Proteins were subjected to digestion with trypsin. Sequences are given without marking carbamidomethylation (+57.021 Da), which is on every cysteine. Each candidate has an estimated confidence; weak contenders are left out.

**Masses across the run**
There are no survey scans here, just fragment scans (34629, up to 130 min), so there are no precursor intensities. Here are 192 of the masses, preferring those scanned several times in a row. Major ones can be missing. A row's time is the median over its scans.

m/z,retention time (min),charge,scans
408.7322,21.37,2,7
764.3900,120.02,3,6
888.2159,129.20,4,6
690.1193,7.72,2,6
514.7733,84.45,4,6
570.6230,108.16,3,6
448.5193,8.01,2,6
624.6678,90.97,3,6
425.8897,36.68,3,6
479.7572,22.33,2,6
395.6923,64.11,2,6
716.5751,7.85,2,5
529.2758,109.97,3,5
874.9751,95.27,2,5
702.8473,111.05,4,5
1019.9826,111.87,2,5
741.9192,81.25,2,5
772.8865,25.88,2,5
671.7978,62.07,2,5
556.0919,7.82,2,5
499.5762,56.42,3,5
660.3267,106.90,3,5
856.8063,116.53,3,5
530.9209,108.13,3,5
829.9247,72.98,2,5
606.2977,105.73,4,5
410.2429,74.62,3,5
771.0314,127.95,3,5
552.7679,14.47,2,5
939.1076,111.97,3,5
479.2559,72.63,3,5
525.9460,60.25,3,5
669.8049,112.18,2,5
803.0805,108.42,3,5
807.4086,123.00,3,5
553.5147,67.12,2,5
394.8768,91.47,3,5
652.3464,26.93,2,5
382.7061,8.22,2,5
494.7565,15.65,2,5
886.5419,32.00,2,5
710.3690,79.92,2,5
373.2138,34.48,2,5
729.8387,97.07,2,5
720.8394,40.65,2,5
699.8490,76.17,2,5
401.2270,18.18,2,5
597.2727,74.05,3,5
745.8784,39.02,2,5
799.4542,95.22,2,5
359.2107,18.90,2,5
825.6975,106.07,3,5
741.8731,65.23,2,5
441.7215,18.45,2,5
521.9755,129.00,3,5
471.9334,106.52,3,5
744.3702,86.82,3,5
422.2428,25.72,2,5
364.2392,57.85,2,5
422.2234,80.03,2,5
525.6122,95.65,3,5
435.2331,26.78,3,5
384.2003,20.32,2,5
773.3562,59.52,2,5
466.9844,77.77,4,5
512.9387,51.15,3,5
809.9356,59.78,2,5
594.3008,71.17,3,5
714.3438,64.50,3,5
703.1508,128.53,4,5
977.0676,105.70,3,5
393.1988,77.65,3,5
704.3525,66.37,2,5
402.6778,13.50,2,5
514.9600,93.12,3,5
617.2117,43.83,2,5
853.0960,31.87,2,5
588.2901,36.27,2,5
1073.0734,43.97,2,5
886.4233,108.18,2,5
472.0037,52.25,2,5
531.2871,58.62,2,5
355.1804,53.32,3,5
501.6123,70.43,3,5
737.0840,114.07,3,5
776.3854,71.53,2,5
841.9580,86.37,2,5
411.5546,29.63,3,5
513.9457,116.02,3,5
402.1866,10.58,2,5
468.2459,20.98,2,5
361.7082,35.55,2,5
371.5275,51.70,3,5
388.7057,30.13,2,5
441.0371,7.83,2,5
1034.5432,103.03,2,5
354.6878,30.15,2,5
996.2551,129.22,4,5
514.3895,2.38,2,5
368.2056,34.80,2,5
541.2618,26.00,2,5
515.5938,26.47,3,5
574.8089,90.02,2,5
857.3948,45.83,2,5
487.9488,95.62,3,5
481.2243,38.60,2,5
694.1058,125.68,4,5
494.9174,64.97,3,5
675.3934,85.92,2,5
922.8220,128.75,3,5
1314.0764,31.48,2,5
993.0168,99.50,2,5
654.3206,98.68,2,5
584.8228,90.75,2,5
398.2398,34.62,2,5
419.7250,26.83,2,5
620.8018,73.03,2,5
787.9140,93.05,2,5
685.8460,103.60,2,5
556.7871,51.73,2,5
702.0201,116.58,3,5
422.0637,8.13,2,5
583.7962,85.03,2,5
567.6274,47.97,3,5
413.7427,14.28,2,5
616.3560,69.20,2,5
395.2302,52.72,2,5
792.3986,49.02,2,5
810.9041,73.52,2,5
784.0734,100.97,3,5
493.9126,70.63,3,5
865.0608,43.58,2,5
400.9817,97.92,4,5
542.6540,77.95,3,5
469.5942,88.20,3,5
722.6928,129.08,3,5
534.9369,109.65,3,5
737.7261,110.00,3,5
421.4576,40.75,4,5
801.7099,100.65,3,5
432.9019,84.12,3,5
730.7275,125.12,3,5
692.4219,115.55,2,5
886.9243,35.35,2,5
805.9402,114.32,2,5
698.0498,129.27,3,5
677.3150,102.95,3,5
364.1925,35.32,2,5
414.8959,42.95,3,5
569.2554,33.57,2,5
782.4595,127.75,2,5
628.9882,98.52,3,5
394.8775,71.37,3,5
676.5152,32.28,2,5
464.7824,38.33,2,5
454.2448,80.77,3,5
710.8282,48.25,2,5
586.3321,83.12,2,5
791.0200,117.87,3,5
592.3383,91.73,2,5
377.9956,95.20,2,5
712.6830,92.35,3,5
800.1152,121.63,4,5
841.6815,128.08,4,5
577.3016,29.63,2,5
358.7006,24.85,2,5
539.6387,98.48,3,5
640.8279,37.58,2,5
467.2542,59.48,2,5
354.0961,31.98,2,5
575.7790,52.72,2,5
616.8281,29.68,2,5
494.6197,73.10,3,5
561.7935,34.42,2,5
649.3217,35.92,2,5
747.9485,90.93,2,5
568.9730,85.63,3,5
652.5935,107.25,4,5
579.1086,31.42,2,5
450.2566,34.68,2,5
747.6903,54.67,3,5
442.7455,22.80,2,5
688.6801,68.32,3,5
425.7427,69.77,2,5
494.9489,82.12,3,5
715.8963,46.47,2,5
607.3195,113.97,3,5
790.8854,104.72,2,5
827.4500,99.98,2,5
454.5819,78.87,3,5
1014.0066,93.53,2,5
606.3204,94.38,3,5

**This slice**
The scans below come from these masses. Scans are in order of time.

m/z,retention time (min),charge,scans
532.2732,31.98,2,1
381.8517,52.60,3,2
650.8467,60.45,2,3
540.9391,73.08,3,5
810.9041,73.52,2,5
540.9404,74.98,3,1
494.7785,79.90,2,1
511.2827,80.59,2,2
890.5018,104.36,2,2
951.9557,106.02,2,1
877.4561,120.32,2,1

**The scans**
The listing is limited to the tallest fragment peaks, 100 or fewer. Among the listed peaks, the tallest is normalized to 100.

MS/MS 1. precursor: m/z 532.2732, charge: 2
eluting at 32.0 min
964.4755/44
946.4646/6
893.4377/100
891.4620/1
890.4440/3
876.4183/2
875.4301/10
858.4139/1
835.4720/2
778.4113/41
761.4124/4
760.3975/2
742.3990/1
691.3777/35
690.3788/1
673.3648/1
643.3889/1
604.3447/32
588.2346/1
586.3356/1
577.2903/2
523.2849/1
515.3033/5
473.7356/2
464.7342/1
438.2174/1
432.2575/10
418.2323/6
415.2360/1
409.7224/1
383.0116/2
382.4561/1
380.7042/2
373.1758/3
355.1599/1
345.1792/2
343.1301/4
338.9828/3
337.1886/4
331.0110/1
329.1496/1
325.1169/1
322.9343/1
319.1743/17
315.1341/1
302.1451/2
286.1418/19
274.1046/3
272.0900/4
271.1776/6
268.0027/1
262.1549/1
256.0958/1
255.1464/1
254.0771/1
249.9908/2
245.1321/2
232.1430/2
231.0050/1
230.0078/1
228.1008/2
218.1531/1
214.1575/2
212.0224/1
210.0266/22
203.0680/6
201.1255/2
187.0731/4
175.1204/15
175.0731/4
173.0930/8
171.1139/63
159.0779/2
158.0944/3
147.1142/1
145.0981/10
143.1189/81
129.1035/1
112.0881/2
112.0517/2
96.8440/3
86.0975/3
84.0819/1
Possible peptides: {"VADSSATLGSR": "99%"}
Labelled peaks: [(175.1204, "y1+"), (262.1549, "y2+"), (319.1743, "y3+"), (432.2575, "y4+"), (604.3447, "y6+"), (691.3777, "y7+"), (778.4113, "y8+"), (893.4377, "y9+"), (964.4755, "y10+"), (171.1139, "b2+"), (286.1418, "b3+"), (373.1758, "b4+"), (158.0944, "y1-NH3+"), (302.1451, "y3-NH3+"), (415.2360, "y4-NH3+"), (586.3356, "y6-H2O+"), (673.3648, "y7-H2O+"), (337.1886, "y7-H2O++"), (760.3975, "y8-H2O+"), (380.7042, "y8-H2O++"), (875.4301, "y9-H2O+"), (876.4183, "y9-NH3+"), (438.2174, "y9-H2O++"), (946.4646, "y10-H2O+"), (473.7356, "y10-H2O++"), (355.1599, "b4-H2O+"), (143.1189, "a2+"), (345.1792, "a4+"), (145.0981, "internal AT-CO"), (159.0779, "internal SA"), (173.0930, "internal AT"), (175.0731, "internal SS"), (187.0731, "internal AD"), (203.0680, "internal DS"), (256.0958, "internal ADS-H2O"), (274.1046, "internal ADS"), (86.0975, "imm(L/I)"), (112.0881, "imm(R-NH3)")]

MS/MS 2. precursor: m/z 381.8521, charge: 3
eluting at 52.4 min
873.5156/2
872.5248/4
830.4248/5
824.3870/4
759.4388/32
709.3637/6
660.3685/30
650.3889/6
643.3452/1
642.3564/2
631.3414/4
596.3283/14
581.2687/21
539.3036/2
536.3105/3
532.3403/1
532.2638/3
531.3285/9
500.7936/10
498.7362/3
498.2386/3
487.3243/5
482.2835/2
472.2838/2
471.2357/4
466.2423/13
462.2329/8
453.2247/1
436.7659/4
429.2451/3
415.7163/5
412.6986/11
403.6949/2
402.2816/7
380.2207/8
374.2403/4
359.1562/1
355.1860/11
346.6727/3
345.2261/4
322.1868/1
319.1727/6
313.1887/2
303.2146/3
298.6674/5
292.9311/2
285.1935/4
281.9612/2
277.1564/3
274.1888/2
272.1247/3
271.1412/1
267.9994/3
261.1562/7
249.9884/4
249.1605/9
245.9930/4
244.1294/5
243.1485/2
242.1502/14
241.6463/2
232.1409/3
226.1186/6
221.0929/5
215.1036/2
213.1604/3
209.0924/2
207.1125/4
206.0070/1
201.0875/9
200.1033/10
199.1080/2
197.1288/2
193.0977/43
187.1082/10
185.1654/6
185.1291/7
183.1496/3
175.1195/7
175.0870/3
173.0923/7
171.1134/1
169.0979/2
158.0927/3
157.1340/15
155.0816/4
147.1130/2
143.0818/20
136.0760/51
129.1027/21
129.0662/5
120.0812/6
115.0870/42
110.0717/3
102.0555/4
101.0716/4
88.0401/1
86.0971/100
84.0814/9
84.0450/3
Possible peptides: {"GYVDKDFSGR": "99%"}
Labelled peaks: [(175.1195, "y1+"), (232.1409, "y2+"), (319.1727, "y3+"), (466.2423, "y4+"), (581.2687, "y5+"), (709.3637, "y6+"), (355.1860, "y6++"), (824.3870, "y7+"), (412.6986, "y7++"), (462.2329, "y8++"), (221.0929, "b2+"), (158.0927, "y1-NH3+"), (346.6727, "y6-NH3++"), (403.6949, "y7-H2O++"), (453.2247, "y8-H2O++"), (193.0977, "a2+"), (359.1562, "internal DKD"), (84.0814, "imm(K-NH3)"), (88.0401, "imm(D)"), (120.0812, "imm(F)"), (136.0760, "imm(Y)")]
Probably mixed in: AAGAIVEEVRK (3+, m/z 381.56): b2+ 143.0818, y1+ 147.1130, b3+ 200.1033, b4+ 271.1412, y2+ 303.2146, y3+ 402.2816, y4+ 531.3285, y5+ 660.3685, y6+ 759.4388, y7+ 872.5248

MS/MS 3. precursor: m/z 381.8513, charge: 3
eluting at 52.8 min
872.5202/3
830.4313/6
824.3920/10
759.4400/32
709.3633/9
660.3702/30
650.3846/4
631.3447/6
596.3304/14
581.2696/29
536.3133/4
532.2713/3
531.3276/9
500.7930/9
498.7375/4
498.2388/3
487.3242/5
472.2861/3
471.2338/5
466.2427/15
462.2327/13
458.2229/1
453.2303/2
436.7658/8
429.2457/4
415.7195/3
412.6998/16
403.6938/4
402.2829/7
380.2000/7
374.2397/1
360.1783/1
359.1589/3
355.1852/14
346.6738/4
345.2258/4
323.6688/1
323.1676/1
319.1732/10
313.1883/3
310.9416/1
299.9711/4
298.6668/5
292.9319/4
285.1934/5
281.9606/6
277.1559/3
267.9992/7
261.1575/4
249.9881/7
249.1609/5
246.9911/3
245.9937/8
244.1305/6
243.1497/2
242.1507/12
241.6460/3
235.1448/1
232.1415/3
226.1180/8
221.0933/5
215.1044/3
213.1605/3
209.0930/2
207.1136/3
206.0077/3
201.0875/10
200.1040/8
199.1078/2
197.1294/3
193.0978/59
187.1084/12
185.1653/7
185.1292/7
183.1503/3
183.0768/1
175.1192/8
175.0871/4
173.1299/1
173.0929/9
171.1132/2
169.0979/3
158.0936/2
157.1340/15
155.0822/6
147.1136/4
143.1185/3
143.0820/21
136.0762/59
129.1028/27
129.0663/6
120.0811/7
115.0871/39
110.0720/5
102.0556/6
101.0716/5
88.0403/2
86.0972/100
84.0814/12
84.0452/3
The same precursor as scan 2 and at about the same time. Recurring here: scan 2's y3+, y4+, y5+, y6+, y6++, y7+, y7++ and y8++.
Possible peptides: {"GYVDKDFSGR": "99%"}
Labelled peaks: [(175.1192, "y1+"), (232.1415, "y2+"), (319.1732, "y3+"), (466.2427, "y4+"), (581.2696, "y5+"), (709.3633, "y6+"), (355.1852, "y6++"), (824.3920, "y7+"), (412.6998, "y7++"), (462.2327, "y8++"), (221.0933, "b2+"), (158.0936, "y1-NH3+"), (346.6738, "y6-NH3++"), (403.6938, "y7-H2O++"), (453.2303, "y8-H2O++"), (193.0978, "a2+"), (359.1589, "internal DKD"), (458.2229, "internal VDKD"), (84.0814, "imm(K-NH3)"), (88.0403, "imm(D)"), (120.0811, "imm(F)"), (136.0762, "imm(Y)")]
Probably mixed in: AAGAIVEEVRK (3+, m/z 381.56): b2+ 143.0820, y1+ 147.1136, b3+ 200.1040, y3+ 402.2829, y4+ 531.3276, y5+ 660.3702, y6+ 759.4400, y7+ 872.5202

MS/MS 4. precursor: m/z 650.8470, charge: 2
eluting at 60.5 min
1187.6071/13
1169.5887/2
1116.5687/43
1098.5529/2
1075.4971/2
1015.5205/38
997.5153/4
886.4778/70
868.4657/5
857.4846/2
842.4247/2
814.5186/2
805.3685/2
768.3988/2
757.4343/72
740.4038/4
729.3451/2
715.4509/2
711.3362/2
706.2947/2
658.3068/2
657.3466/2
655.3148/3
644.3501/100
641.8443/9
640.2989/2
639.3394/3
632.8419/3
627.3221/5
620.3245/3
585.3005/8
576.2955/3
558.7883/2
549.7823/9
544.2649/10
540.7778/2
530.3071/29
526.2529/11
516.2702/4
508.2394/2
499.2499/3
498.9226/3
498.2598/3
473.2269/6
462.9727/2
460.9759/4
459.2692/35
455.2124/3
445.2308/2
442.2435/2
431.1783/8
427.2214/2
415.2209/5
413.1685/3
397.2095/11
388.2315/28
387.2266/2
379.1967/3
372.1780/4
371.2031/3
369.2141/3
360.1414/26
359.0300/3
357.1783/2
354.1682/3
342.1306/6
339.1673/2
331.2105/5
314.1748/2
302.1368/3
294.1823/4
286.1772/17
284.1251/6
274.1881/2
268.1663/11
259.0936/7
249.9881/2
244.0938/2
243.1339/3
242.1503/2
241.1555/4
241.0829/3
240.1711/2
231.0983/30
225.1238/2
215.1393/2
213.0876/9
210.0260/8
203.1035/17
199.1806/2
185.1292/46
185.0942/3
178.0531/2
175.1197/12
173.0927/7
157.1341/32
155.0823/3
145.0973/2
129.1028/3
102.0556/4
Possible peptides: {"LATEEINAAGGVR": "99%"}
Labelled peaks: [(175.1197, "y1+"), (274.1881, "y2+"), (331.2105, "y3+"), (388.2315, "y4+"), (459.2692, "y5+"), (530.3071, "y6+"), (644.3501, "y7+"), (757.4343, "y8+"), (886.4778, "y9+"), (1015.5205, "y10+"), (1116.5687, "y11+"), (558.7883, "y11++"), (1187.6071, "y12+"), (185.1292, "b2+"), (286.1772, "b3+"), (415.2209, "b4+"), (544.2649, "b5+"), (657.3466, "b6+"), (842.4247, "b8+"), (371.2031, "y4-NH3+"), (442.2435, "y5-NH3+"), (627.3221, "y7-NH3+"), (740.4038, "y8-NH3+"), (868.4657, "y9-H2O+"), (997.5153, "y10-H2O+"), (1098.5529, "y11-H2O+"), (549.7823, "y11-H2O++"), (1169.5887, "y12-H2O+"), (585.3005, "y12-H2O++"), (268.1663, "b3-H2O+"), (397.2095, "b4-H2O+"), (526.2529, "b5-H2O+"), (639.3394, "b6-H2O+"), (157.1341, "a2+"), (387.2266, "a4+"), (516.2702, "a5+"), (641.8443, "precursor-H2O++"), (145.0973, "internal AT-CO"), (155.0823, "internal AT-H2O"), (173.0927, "internal AT"), (203.1035, "internal TE-CO"), (213.0876, "internal TE-H2O"), (215.1393, "internal EI-CO"), (225.1238, "internal EI-H2O"), (231.0983, "internal TE"), (241.0829, "internal EE-H2O"), (243.1339, "internal EI"), (259.0936, "internal EE"), (284.1251, "internal ATE-H2O"), (302.1368, "internal ATE"), (339.1673, "internal EIN-H2O"), (342.1306, "internal TEE-H2O"), (354.1682, "internal EEI-H2O"), (357.1783, "internal EIN"), (360.1414, "internal TEE"), (372.1780, "internal EEI"), (431.1783, "internal ATEE"), (473.2269, "internal TEEI"), (102.0556, "imm(E)")]

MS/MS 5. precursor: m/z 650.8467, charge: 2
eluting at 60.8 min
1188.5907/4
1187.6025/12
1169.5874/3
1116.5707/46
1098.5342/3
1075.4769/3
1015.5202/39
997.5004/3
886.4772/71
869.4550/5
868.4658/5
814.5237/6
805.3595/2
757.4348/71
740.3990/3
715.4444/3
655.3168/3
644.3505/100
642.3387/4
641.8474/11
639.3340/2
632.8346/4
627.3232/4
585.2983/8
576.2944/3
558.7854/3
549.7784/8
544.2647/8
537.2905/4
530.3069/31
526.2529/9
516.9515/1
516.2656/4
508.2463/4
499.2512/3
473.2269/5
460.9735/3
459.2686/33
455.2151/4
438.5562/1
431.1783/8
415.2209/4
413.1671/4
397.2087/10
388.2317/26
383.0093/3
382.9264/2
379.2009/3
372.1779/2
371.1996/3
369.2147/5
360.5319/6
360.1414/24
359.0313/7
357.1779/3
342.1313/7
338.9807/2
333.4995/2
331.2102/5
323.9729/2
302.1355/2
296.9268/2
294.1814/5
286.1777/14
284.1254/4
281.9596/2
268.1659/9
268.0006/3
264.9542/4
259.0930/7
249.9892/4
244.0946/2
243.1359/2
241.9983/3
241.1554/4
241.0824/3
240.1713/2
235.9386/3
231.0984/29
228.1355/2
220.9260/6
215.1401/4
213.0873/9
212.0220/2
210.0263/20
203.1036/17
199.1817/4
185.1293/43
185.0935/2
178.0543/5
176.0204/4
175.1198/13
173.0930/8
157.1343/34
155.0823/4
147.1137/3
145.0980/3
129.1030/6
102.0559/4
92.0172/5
Same precursor as scan 4 and at about the same time. Recurring here: that scan's y6+, y7+, y8+, y9+, y10+, y11+, y11++ and y12+.
Possible peptides: {"LATEEINAAGGVR": "99%"}
Labelled peaks: [(175.1198, "y1+"), (331.2102, "y3+"), (388.2317, "y4+"), (459.2686, "y5+"), (530.3069, "y6+"), (644.3505, "y7+"), (757.4348, "y8+"), (886.4772, "y9+"), (1015.5202, "y10+"), (1116.5707, "y11+"), (558.7854, "y11++"), (1187.6025, "y12+"), (185.1293, "b2+"), (286.1777, "b3+"), (415.2209, "b4+"), (544.2647, "b5+"), (627.3232, "y7-NH3+"), (868.4658, "y9-H2O+"), (869.4550, "y9-NH3+"), (549.7784, "y11-H2O++"), (1169.5874, "y12-H2O+"), (585.2983, "y12-H2O++"), (268.1659, "b3-H2O+"), (397.2087, "b4-H2O+"), (526.2529, "b5-H2O+"), (639.3340, "b6-H2O+"), (157.1343, "a2+"), (516.2656, "a5+"), (641.8474, "precursor-H2O++"), (642.3387, "precursor-NH3++"), (145.0980, "internal AT-CO"), (155.0823, "internal AT-H2O"), (173.0930, "internal AT"), (203.1036, "internal TE-CO"), (213.0873, "internal TE-H2O"), (215.1401, "internal EI-CO"), (228.1355, "internal IN"), (231.0984, "internal TE"), (241.0824, "internal EE-H2O"), (243.1359, "internal EI"), (259.0930, "internal EE"), (284.1254, "internal ATE-H2O"), (302.1355, "internal ATE"), (342.1313, "internal TEE-H2O"), (357.1779, "internal EIN"), (360.1414, "internal TEE"), (372.1779, "internal EEI"), (431.1783, "internal ATEE"), (473.2269, "internal TEEI"), (102.0559, "imm(E)")]

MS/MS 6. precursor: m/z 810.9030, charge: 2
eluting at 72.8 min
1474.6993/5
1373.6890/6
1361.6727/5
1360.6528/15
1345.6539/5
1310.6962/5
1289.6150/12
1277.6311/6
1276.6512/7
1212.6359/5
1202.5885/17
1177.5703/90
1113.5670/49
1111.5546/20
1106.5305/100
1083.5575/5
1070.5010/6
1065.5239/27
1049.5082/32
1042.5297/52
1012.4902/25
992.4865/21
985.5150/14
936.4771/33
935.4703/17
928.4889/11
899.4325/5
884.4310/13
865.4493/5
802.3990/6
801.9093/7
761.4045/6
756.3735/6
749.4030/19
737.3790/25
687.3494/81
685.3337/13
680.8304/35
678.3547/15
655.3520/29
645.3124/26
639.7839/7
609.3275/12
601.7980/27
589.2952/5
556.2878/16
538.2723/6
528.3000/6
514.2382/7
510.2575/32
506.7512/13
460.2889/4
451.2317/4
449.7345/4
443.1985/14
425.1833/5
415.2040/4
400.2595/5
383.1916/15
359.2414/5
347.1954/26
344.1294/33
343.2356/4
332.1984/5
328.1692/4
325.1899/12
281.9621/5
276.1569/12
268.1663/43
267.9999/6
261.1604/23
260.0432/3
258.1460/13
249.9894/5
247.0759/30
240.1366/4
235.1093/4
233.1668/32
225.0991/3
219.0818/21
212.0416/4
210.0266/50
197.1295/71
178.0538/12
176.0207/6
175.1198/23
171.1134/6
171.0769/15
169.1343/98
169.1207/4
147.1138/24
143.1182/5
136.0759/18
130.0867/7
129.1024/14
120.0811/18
Possible peptides: {"FLASHEAQQVYAEK": "99%"}
Labelled peaks: [(147.1138, "y1+"), (276.1569, "y2+"), (347.1954, "y3+"), (510.2575, "y4+"), (609.3275, "y5+"), (737.3790, "y6+"), (865.4493, "y7+"), (936.4771, "y8+"), (1065.5239, "y9+"), (1202.5885, "y10+"), (601.7980, "y10++"), (1289.6150, "y11+"), (645.3124, "y11++"), (1360.6528, "y12+"), (680.8304, "y12++"), (261.1604, "b2+"), (332.1984, "b3+"), (556.2878, "b5+"), (685.3337, "b6+"), (756.3735, "b7+"), (884.4310, "b8+"), (1012.4902, "b9+"), (506.7512, "b9++"), (1111.5546, "b10+"), (1345.6539, "b12+"), (1474.6993, "b13+"), (129.1024, "y1-H2O+"), (130.0867, "y1-NH3+"), (258.1460, "y2-H2O+"), (538.2723, "b5-H2O+"), (233.1668, "a2+"), (1083.5575, "a10+"), (801.9093, "precursor-H2O++"), (802.3990, "precursor-NH3++"), (425.1833, "internal ASHE"), (120.0811, "imm(F)"), (136.0759, "imm(Y)")]
Probably mixed in: DMPVAGGGGEAAM[Oxidation]TALR (2+, m/z 810.38): y1+ 175.1198, b2+ 247.0759, b3+ 344.1294, y3+ 359.2414, b4+ 443.1985, y4+ 460.2889, b5+ 514.2382, y7+ 749.4030, y9+ 935.4703, y10+ 992.4865, y11+ 1049.5082, y12+ 1106.5305, y13+ 1177.5703, y15+ 1373.6890

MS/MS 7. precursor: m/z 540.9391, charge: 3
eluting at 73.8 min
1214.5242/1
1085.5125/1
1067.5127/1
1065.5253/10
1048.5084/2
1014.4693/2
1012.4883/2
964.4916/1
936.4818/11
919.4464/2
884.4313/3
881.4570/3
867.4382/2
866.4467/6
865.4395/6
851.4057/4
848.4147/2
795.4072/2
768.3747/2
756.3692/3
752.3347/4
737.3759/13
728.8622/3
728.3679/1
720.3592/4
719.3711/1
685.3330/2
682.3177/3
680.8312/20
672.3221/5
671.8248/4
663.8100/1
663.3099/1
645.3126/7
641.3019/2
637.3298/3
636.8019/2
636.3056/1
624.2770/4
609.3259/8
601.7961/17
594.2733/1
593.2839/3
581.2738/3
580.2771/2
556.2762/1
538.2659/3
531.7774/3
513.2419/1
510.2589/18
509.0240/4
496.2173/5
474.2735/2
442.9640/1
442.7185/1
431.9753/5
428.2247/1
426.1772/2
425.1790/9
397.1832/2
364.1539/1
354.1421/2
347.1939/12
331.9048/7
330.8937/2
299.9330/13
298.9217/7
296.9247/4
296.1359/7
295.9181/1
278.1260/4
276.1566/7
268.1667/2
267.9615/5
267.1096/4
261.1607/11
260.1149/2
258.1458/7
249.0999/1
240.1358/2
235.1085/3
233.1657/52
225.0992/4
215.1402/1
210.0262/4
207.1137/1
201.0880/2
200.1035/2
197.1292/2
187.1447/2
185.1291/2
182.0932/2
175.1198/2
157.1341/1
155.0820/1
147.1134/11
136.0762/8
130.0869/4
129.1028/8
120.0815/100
The same neutral mass as scan 6, at another charge. Shared peaks include that scan's y4+, y5+, y7+, y8+, y9+, y10++, y11++ and y12++.
Possible peptides: {"FLASHEAQQVYAEK": "99%"}
Labelled peaks: [(147.1134, "y1+"), (276.1566, "y2+"), (347.1939, "y3+"), (510.2589, "y4+"), (609.3259, "y5+"), (865.4395, "y7+"), (936.4818, "y8+"), (1065.5253, "y9+"), (601.7961, "y10++"), (645.3126, "y11++"), (680.8312, "y12++"), (261.1607, "b2+"), (685.3330, "b6+"), (756.3692, "b7+"), (884.4313, "b8+"), (442.7185, "b8++"), (1012.4883, "b9+"), (129.1028, "y1-H2O+"), (130.0869, "y1-NH3+"), (258.1458, "y2-H2O+"), (719.3711, "y6-H2O+"), (720.3592, "y6-NH3+"), (848.4147, "y7-NH3+"), (1048.5084, "y9-NH3+"), (593.2839, "y10-NH3++"), (636.3056, "y11-H2O++"), (636.8019, "y11-NH3++"), (671.8248, "y12-H2O++"), (672.3221, "y12-NH3++"), (728.3679, "y13-H2O++"), (728.8622, "y13-NH3++"), (233.1657, "a2+"), (157.1341, "internal LA-CO"), (185.1291, "internal LA"), (200.1035, "internal AQ"), (201.0880, "internal EA"), (207.1137, "internal YA-CO"), (225.0992, "internal SH"), (235.1085, "internal YA"), (249.0999, "internal HE-H2O"), (267.1096, "internal HE"), (278.1260, "internal ASH-H2O"), (296.1359, "internal ASH"), (354.1421, "internal SHE"), (364.1539, "internal YAE"), (425.1790, "internal ASHE"), (120.0815, "imm(F)"), (136.0762, "imm(Y)"), (866.4467, "y7+ isotope")]

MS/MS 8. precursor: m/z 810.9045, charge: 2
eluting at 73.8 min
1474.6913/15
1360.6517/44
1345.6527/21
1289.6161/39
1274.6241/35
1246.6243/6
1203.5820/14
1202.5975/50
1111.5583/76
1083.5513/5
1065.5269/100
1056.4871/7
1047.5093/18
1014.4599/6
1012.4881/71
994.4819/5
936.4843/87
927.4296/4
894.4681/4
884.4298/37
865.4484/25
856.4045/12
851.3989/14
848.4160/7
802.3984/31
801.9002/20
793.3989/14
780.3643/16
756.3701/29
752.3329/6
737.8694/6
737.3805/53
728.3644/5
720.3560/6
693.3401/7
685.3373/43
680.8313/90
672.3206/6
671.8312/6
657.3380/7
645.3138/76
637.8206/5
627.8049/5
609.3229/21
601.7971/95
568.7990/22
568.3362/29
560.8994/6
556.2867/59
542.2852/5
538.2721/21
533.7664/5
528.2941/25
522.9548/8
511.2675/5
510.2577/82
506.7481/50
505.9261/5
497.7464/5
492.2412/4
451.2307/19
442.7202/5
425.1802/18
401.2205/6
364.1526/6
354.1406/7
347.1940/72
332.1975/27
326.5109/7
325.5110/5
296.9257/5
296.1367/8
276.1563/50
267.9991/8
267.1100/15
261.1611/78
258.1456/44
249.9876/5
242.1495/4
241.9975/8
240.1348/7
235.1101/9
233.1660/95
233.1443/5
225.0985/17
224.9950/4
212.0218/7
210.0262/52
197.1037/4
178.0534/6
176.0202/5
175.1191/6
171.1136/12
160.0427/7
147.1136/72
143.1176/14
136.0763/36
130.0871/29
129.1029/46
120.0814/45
The same neutral mass as scan 7, at another charge and at about the same time. The peaks in common include that scan's y4+, y5+, y7+, y8+, y9+, y10++, y11++ and y12++.
Possible peptides: {"FLASHEAQQVYAEK": "99%"}
Labelled peaks: [(147.1136, "y1+"), (276.1563, "y2+"), (347.1940, "y3+"), (510.2577, "y4+"), (609.3229, "y5+"), (737.3805, "y6+"), (865.4484, "y7+"), (936.4843, "y8+"), (1065.5269, "y9+"), (1202.5975, "y10+"), (601.7971, "y10++"), (1289.6161, "y11+"), (645.3138, "y11++"), (1360.6517, "y12+"), (680.8313, "y12++"), (261.1611, "b2+"), (332.1975, "b3+"), (556.2867, "b5+"), (685.3373, "b6+"), (756.3701, "b7+"), (884.4298, "b8+"), (442.7202, "b8++"), (1012.4881, "b9+"), (506.7481, "b9++"), (1111.5583, "b10+"), (1274.6241, "b11+"), (637.8206, "b11++"), (1345.6527, "b12+"), (1474.6913, "b13+"), (129.1029, "y1-H2O+"), (130.0871, "y1-NH3+"), (258.1456, "y2-H2O+"), (492.2412, "y4-H2O+"), (720.3560, "y6-NH3+"), (848.4160, "y7-NH3+"), (1047.5093, "y9-H2O+"), (671.8312, "y12-H2O++"), (672.3206, "y12-NH3++"), (728.3644, "y13-H2O++"), (401.2205, "b4-H2O+"), (994.4819, "b9-H2O+"), (497.7464, "b9-H2O++"), (233.1660, "a2+"), (528.2941, "a5+"), (657.3380, "a6+"), (1246.6243, "a11+"), (801.9002, "precursor-H2O++"), (802.3984, "precursor-NH3++"), (197.1037, "internal SH-CO"), (225.0985, "internal SH"), (235.1101, "internal YA"), (267.1100, "internal HE"), (296.1367, "internal ASH"), (354.1406, "internal SHE"), (364.1526, "internal YAE"), (425.1802, "internal ASHE"), (120.0814, "imm(F)"), (136.0763, "imm(Y)")]

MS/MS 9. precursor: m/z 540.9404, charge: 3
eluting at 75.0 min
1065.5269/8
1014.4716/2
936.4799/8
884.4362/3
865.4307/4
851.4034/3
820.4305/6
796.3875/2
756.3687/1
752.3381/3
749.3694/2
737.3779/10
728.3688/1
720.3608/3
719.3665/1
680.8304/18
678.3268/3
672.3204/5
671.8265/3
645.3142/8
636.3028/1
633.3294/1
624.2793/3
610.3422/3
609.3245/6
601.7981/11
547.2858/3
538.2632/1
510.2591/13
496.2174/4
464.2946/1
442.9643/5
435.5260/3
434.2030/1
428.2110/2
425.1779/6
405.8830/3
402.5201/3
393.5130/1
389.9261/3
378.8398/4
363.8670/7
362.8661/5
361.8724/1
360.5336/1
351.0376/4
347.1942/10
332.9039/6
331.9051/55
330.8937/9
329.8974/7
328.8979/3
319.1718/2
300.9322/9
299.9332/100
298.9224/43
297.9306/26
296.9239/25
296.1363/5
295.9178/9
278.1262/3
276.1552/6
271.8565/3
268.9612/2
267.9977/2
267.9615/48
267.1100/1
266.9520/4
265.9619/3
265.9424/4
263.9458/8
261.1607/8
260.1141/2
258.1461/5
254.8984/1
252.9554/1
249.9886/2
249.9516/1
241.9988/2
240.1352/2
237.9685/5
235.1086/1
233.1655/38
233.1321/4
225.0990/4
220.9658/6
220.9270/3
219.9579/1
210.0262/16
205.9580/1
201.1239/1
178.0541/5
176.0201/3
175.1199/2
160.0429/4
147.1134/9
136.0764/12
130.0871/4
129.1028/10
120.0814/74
Same precursor as scan 7. Shared peaks include that scan's y4+, y5+, y7+, y8+, y9+, y10++, y11++ and y12++.
Possible peptides: {"FLASHEAQQVYAEK": "99%"}
Labelled peaks: [(147.1134, "y1+"), (276.1552, "y2+"), (347.1942, "y3+"), (510.2591, "y4+"), (609.3245, "y5+"), (737.3779, "y6+"), (865.4307, "y7+"), (936.4799, "y8+"), (1065.5269, "y9+"), (601.7981, "y10++"), (645.3142, "y11++"), (680.8304, "y12++"), (261.1607, "b2+"), (756.3687, "b7+"), (884.4362, "b8+"), (129.1028, "y1-H2O+"), (130.0871, "y1-NH3+"), (258.1461, "y2-H2O+"), (719.3665, "y6-H2O+"), (720.3608, "y6-NH3+"), (636.3028, "y11-H2O++"), (671.8265, "y12-H2O++"), (672.3204, "y12-NH3++"), (728.3688, "y13-H2O++"), (434.2030, "b8-NH3++"), (547.2858, "b10-H2O++"), (233.1655, "a2+"), (278.1262, "internal ASH-H2O"), (296.1363, "internal ASH"), (425.1779, "internal ASHE"), (120.0814, "imm(F)"), (136.0764, "imm(Y)")]

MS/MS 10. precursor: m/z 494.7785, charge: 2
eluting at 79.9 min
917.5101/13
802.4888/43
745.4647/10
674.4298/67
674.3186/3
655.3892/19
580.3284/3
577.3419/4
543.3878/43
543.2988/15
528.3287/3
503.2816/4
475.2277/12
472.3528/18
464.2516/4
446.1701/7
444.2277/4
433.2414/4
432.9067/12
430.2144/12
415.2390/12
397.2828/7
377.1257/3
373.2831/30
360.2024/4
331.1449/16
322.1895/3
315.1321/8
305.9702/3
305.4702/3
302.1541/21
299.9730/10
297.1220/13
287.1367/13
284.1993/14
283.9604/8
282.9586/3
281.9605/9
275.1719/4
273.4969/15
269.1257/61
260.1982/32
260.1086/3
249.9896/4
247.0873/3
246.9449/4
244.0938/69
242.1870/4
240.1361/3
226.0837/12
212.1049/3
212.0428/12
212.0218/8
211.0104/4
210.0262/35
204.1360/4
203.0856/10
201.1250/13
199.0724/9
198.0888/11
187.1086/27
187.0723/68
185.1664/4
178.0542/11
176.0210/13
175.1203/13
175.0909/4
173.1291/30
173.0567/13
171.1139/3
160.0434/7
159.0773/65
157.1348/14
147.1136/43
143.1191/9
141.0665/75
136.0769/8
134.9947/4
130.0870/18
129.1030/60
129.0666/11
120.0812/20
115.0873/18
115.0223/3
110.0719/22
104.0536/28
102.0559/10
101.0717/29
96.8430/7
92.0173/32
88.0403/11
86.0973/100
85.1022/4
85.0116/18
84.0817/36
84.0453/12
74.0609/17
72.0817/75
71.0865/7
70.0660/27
Possible peptides: {"ADGAMAVLLK": "99%"}
Labelled peaks: [(147.1136, "y1+"), (260.1982, "y2+"), (373.2831, "y3+"), (472.3528, "y4+"), (543.3878, "y5+"), (674.4298, "y6+"), (745.4647, "y7+"), (802.4888, "y8+"), (917.5101, "y9+"), (187.0723, "b2+"), (244.0938, "b3+"), (315.1321, "b4+"), (446.1701, "b5+"), (129.1030, "y1-H2O+"), (130.0870, "y1-NH3+"), (242.1870, "y2-H2O+"), (226.0837, "b3-H2O+"), (297.1220, "b4-H2O+"), (159.0773, "a2+"), (287.1367, "a4+"), (101.0717, "internal GA-CO"), (129.0666, "internal GA"), (143.1191, "internal AV-CO"), (171.1139, "internal AV"), (173.0567, "internal DG"), (175.0909, "internal AM-CO"), (203.0856, "internal AM"), (260.1086, "internal GAM"), (284.1993, "internal AVL"), (302.1541, "internal MAV"), (331.1449, "internal GAMA"), (397.2828, "internal AVLL"), (415.2390, "internal MAVL"), (72.0817, "imm(V)"), (84.0817, "imm(K-NH3)"), (86.0973, "imm(L/I)"), (88.0403, "imm(D)"), (104.0536, "imm(M)")]

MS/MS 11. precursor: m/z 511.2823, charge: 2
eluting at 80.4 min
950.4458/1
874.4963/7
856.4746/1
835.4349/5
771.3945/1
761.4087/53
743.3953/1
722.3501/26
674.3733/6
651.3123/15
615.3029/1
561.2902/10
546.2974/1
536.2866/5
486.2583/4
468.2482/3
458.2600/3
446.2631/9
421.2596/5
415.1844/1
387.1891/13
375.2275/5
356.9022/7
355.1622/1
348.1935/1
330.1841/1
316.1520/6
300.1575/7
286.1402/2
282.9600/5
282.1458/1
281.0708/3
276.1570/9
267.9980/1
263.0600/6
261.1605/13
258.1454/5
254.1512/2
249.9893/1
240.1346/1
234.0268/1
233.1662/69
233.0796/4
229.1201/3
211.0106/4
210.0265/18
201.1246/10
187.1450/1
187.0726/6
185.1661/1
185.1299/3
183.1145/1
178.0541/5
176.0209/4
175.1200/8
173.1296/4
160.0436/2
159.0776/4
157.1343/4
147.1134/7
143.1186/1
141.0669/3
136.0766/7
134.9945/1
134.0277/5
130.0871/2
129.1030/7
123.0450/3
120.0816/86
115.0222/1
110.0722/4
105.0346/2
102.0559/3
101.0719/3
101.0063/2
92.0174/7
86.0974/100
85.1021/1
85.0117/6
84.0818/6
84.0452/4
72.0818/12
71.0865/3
Possible peptides: {"FLSIDAVEK": "99%"}
Labelled peaks: [(147.1134, "y1+"), (276.1570, "y2+"), (375.2275, "y3+"), (446.2631, "y4+"), (561.2902, "y5+"), (674.3733, "y6+"), (761.4087, "y7+"), (874.4963, "y8+"), (261.1605, "b2+"), (348.1935, "b3+"), (129.1030, "y1-H2O+"), (130.0871, "y1-NH3+"), (258.1454, "y2-H2O+"), (743.3953, "y7-H2O+"), (856.4746, "y8-H2O+"), (330.1841, "b3-H2O+"), (233.1662, "a2+"), (159.0776, "internal DA-CO"), (173.1296, "internal LS-CO"), (183.1145, "internal LS-H2O"), (187.0726, "internal DA"), (201.1246, "internal LS"), (229.1201, "internal ID"), (286.1402, "internal DAV"), (300.1575, "internal IDA"), (316.1520, "internal SID"), (387.1891, "internal SIDA"), (415.1844, "internal DAVE"), (72.0818, "imm(V)"), (84.0452, "imm(E-H2O)"), (84.0818, "imm(K-NH3)"), (86.0974, "imm(L/I)"), (102.0559, "imm(E)"), (120.0816, "imm(F)")]

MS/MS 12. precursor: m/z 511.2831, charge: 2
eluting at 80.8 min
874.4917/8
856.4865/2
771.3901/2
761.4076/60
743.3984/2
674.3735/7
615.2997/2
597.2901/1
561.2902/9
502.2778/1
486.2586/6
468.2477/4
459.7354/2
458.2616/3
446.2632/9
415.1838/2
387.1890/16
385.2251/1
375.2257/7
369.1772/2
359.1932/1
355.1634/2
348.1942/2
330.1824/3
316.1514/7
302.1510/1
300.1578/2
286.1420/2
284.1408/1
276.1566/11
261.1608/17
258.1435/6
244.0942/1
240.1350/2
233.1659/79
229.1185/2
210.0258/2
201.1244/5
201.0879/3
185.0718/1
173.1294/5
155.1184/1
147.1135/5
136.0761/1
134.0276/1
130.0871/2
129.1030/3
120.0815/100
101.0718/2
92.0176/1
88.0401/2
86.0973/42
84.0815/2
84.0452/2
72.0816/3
The same precursor as scan 11 and at about the same time. Shared peaks include scan 11's y1+, y2+, y3+, y4+, y5+, y6+, y7+ and y8+.
Possible peptides: {"FLSIDAVEK": "99%"}
Labelled peaks: [(147.1135, "y1+"), (276.1566, "y2+"), (375.2257, "y3+"), (446.2632, "y4+"), (561.2902, "y5+"), (674.3735, "y6+"), (761.4076, "y7+"), (874.4917, "y8+"), (261.1608, "b2+"), (348.1942, "b3+"), (129.1030, "y1-H2O+"), (130.0871, "y1-NH3+"), (258.1435, "y2-H2O+"), (743.3984, "y7-H2O+"), (856.4865, "y8-H2O+"), (330.1824, "b3-H2O+"), (233.1659, "a2+"), (502.2778, "precursor-H2O++"), (173.1294, "internal LS-CO"), (201.1244, "internal LS"), (229.1185, "internal ID"), (286.1420, "internal DAV"), (300.1578, "internal IDA"), (316.1514, "internal SID"), (387.1890, "internal SIDA"), (415.1838, "internal DAVE"), (72.0816, "imm(V)"), (84.0452, "imm(E-H2O)"), (84.0815, "imm(K-NH3)"), (86.0973, "imm(L/I)"), (88.0401, "imm(D)"), (120.0815, "imm(F)")]

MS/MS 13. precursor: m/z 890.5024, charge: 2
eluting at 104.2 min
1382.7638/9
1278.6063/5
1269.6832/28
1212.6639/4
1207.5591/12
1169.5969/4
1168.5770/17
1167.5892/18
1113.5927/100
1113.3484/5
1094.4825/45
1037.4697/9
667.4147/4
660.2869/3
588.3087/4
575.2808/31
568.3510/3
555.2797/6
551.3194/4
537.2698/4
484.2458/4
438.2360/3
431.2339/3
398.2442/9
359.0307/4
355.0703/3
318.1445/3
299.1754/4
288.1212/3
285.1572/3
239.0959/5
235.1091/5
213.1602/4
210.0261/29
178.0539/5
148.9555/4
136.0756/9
Possible peptides: {"LVNALGVPVTVEGIENR": "90%"}
Labelled peaks: [(588.3087, "y5+"), (1113.5927, "y10+"), (1212.6639, "y11+"), (1269.6832, "y12+"), (1382.7638, "y13+"), (213.1602, "b2+"), (398.2442, "b4+"), (568.3510, "b6+"), (667.4147, "b7+"), (551.3194, "b6-NH3+"), (285.1572, "internal VNA")]

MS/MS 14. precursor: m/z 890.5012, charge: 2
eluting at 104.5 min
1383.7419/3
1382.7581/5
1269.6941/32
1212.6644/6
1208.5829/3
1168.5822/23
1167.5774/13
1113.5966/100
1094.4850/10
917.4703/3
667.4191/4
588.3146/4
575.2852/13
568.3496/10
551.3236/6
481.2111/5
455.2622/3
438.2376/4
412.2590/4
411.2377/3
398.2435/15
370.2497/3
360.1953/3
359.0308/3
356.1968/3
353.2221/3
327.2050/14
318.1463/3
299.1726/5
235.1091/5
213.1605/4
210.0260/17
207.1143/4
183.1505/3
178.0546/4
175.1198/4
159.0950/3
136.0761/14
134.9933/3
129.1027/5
Same precursor as scan 13 and at about the same time. Recurring here: scan 13's b4+, b6+, b7+, y5+, y10+, y11+, y12+ and y13+.
Possible peptides: {"LVNALGVPVTVEGIENR": "99%"}
Labelled peaks: [(175.1198, "y1+"), (588.3146, "y5+"), (917.4703, "y8+"), (1113.5966, "y10+"), (1212.6644, "y11+"), (1269.6941, "y12+"), (1382.7581, "y13+"), (213.1605, "b2+"), (327.2050, "b3+"), (398.2435, "b4+"), (568.3496, "b6+"), (667.4191, "b7+"), (551.3236, "b6-NH3+"), (370.2497, "a4+"), (299.1726, "internal NAL"), (353.2221, "internal GVPV"), (356.1968, "internal NALG")]

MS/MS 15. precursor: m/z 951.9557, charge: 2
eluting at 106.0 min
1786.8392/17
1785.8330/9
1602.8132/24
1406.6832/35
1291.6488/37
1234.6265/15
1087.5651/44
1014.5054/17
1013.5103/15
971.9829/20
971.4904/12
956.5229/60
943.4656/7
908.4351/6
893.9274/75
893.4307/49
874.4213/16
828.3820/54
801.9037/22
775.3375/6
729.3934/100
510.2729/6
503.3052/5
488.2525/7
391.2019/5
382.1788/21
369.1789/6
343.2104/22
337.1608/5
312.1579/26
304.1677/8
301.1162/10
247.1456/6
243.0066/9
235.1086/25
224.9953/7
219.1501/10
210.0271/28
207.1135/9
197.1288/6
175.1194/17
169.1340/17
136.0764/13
Possible peptides: {"DGQPVDGFMGAVPESQIR": "90%"}
Labelled peaks: [(175.1194, "y1+"), (729.3934, "y6+"), (956.5229, "y9+"), (1087.5651, "y10+"), (1234.6265, "y11+"), (1291.6488, "y12+"), (1406.6832, "y13+"), (1602.8132, "y15+"), (801.9037, "y15++"), (301.1162, "b3+"), (169.1340, "internal PV-CO"), (197.1288, "internal PV"), (312.1579, "internal PVD"), (369.1789, "internal PVDG")]

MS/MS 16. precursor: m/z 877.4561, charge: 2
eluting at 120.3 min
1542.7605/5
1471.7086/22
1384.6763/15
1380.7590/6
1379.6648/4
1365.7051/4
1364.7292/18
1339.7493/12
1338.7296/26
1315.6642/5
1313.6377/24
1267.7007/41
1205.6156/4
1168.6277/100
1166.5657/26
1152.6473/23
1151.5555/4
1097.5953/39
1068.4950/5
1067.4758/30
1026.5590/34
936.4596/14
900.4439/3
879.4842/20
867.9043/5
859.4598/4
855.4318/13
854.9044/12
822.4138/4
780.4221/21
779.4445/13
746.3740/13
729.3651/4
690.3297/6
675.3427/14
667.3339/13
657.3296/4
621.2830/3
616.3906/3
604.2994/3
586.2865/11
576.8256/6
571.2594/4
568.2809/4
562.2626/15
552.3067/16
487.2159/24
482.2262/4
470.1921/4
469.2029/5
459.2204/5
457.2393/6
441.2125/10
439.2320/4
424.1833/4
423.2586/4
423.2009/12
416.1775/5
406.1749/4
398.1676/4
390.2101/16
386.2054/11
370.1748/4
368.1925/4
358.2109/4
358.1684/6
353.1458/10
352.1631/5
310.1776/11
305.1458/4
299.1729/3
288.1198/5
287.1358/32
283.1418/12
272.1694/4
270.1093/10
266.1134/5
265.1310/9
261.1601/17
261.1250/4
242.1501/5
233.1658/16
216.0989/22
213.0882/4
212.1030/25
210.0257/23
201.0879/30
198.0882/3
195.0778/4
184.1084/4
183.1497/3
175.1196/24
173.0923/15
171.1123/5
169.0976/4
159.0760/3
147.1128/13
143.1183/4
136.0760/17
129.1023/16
Possible peptides: {"AESQAVAAFVLDEIYK": "99%"}
Labelled peaks: [(147.1128, "y1+"), (310.1776, "y2+"), (423.2586, "y3+"), (552.3067, "y4+"), (667.3339, "y5+"), (780.4221, "y6+"), (879.4842, "y7+"), (1026.5590, "y8+"), (1097.5953, "y9+"), (1168.6277, "y10+"), (1267.7007, "y11+"), (1338.7296, "y12+"), (201.0879, "b2+"), (288.1198, "b3+"), (416.1775, "b4+"), (487.2159, "b5+"), (586.2865, "b6+"), (657.3296, "b7+"), (129.1023, "y1-H2O+"), (270.1093, "b3-H2O+"), (398.1676, "b4-H2O+"), (469.2029, "b5-H2O+"), (470.1921, "b5-NH3+"), (568.2809, "b6-H2O+"), (1313.6377, "b13-H2O+"), (173.0923, "a2+"), (459.2204, "a5+"), (143.1183, "internal AV-CO"), (171.1123, "internal AV"), (198.0882, "internal SQ-H2O"), (216.0989, "internal SQ"), (242.1501, "internal AVA"), (287.1358, "internal SQA"), (299.1729, "internal QAV"), (386.2054, "internal SQAV"), (136.0760, "imm(Y)")]

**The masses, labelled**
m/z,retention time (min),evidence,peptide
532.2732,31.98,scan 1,VADSSATLGSR
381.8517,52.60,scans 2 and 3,GYVDKDFSGR
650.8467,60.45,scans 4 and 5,LATEEINAAGGVR
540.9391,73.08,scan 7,FLASHEAQQVYAEK
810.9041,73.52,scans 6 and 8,FLASHEAQQVYAEK
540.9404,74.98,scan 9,FLASHEAQQVYAEK
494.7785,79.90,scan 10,ADGAMAVLLK
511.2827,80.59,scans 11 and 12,FLSIDAVEK
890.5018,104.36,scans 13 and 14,LVNALGVPVTVEGIENR
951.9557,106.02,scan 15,DGQPVDGFMGAVPESQIR
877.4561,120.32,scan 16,AESQAVAAFVLDEIYK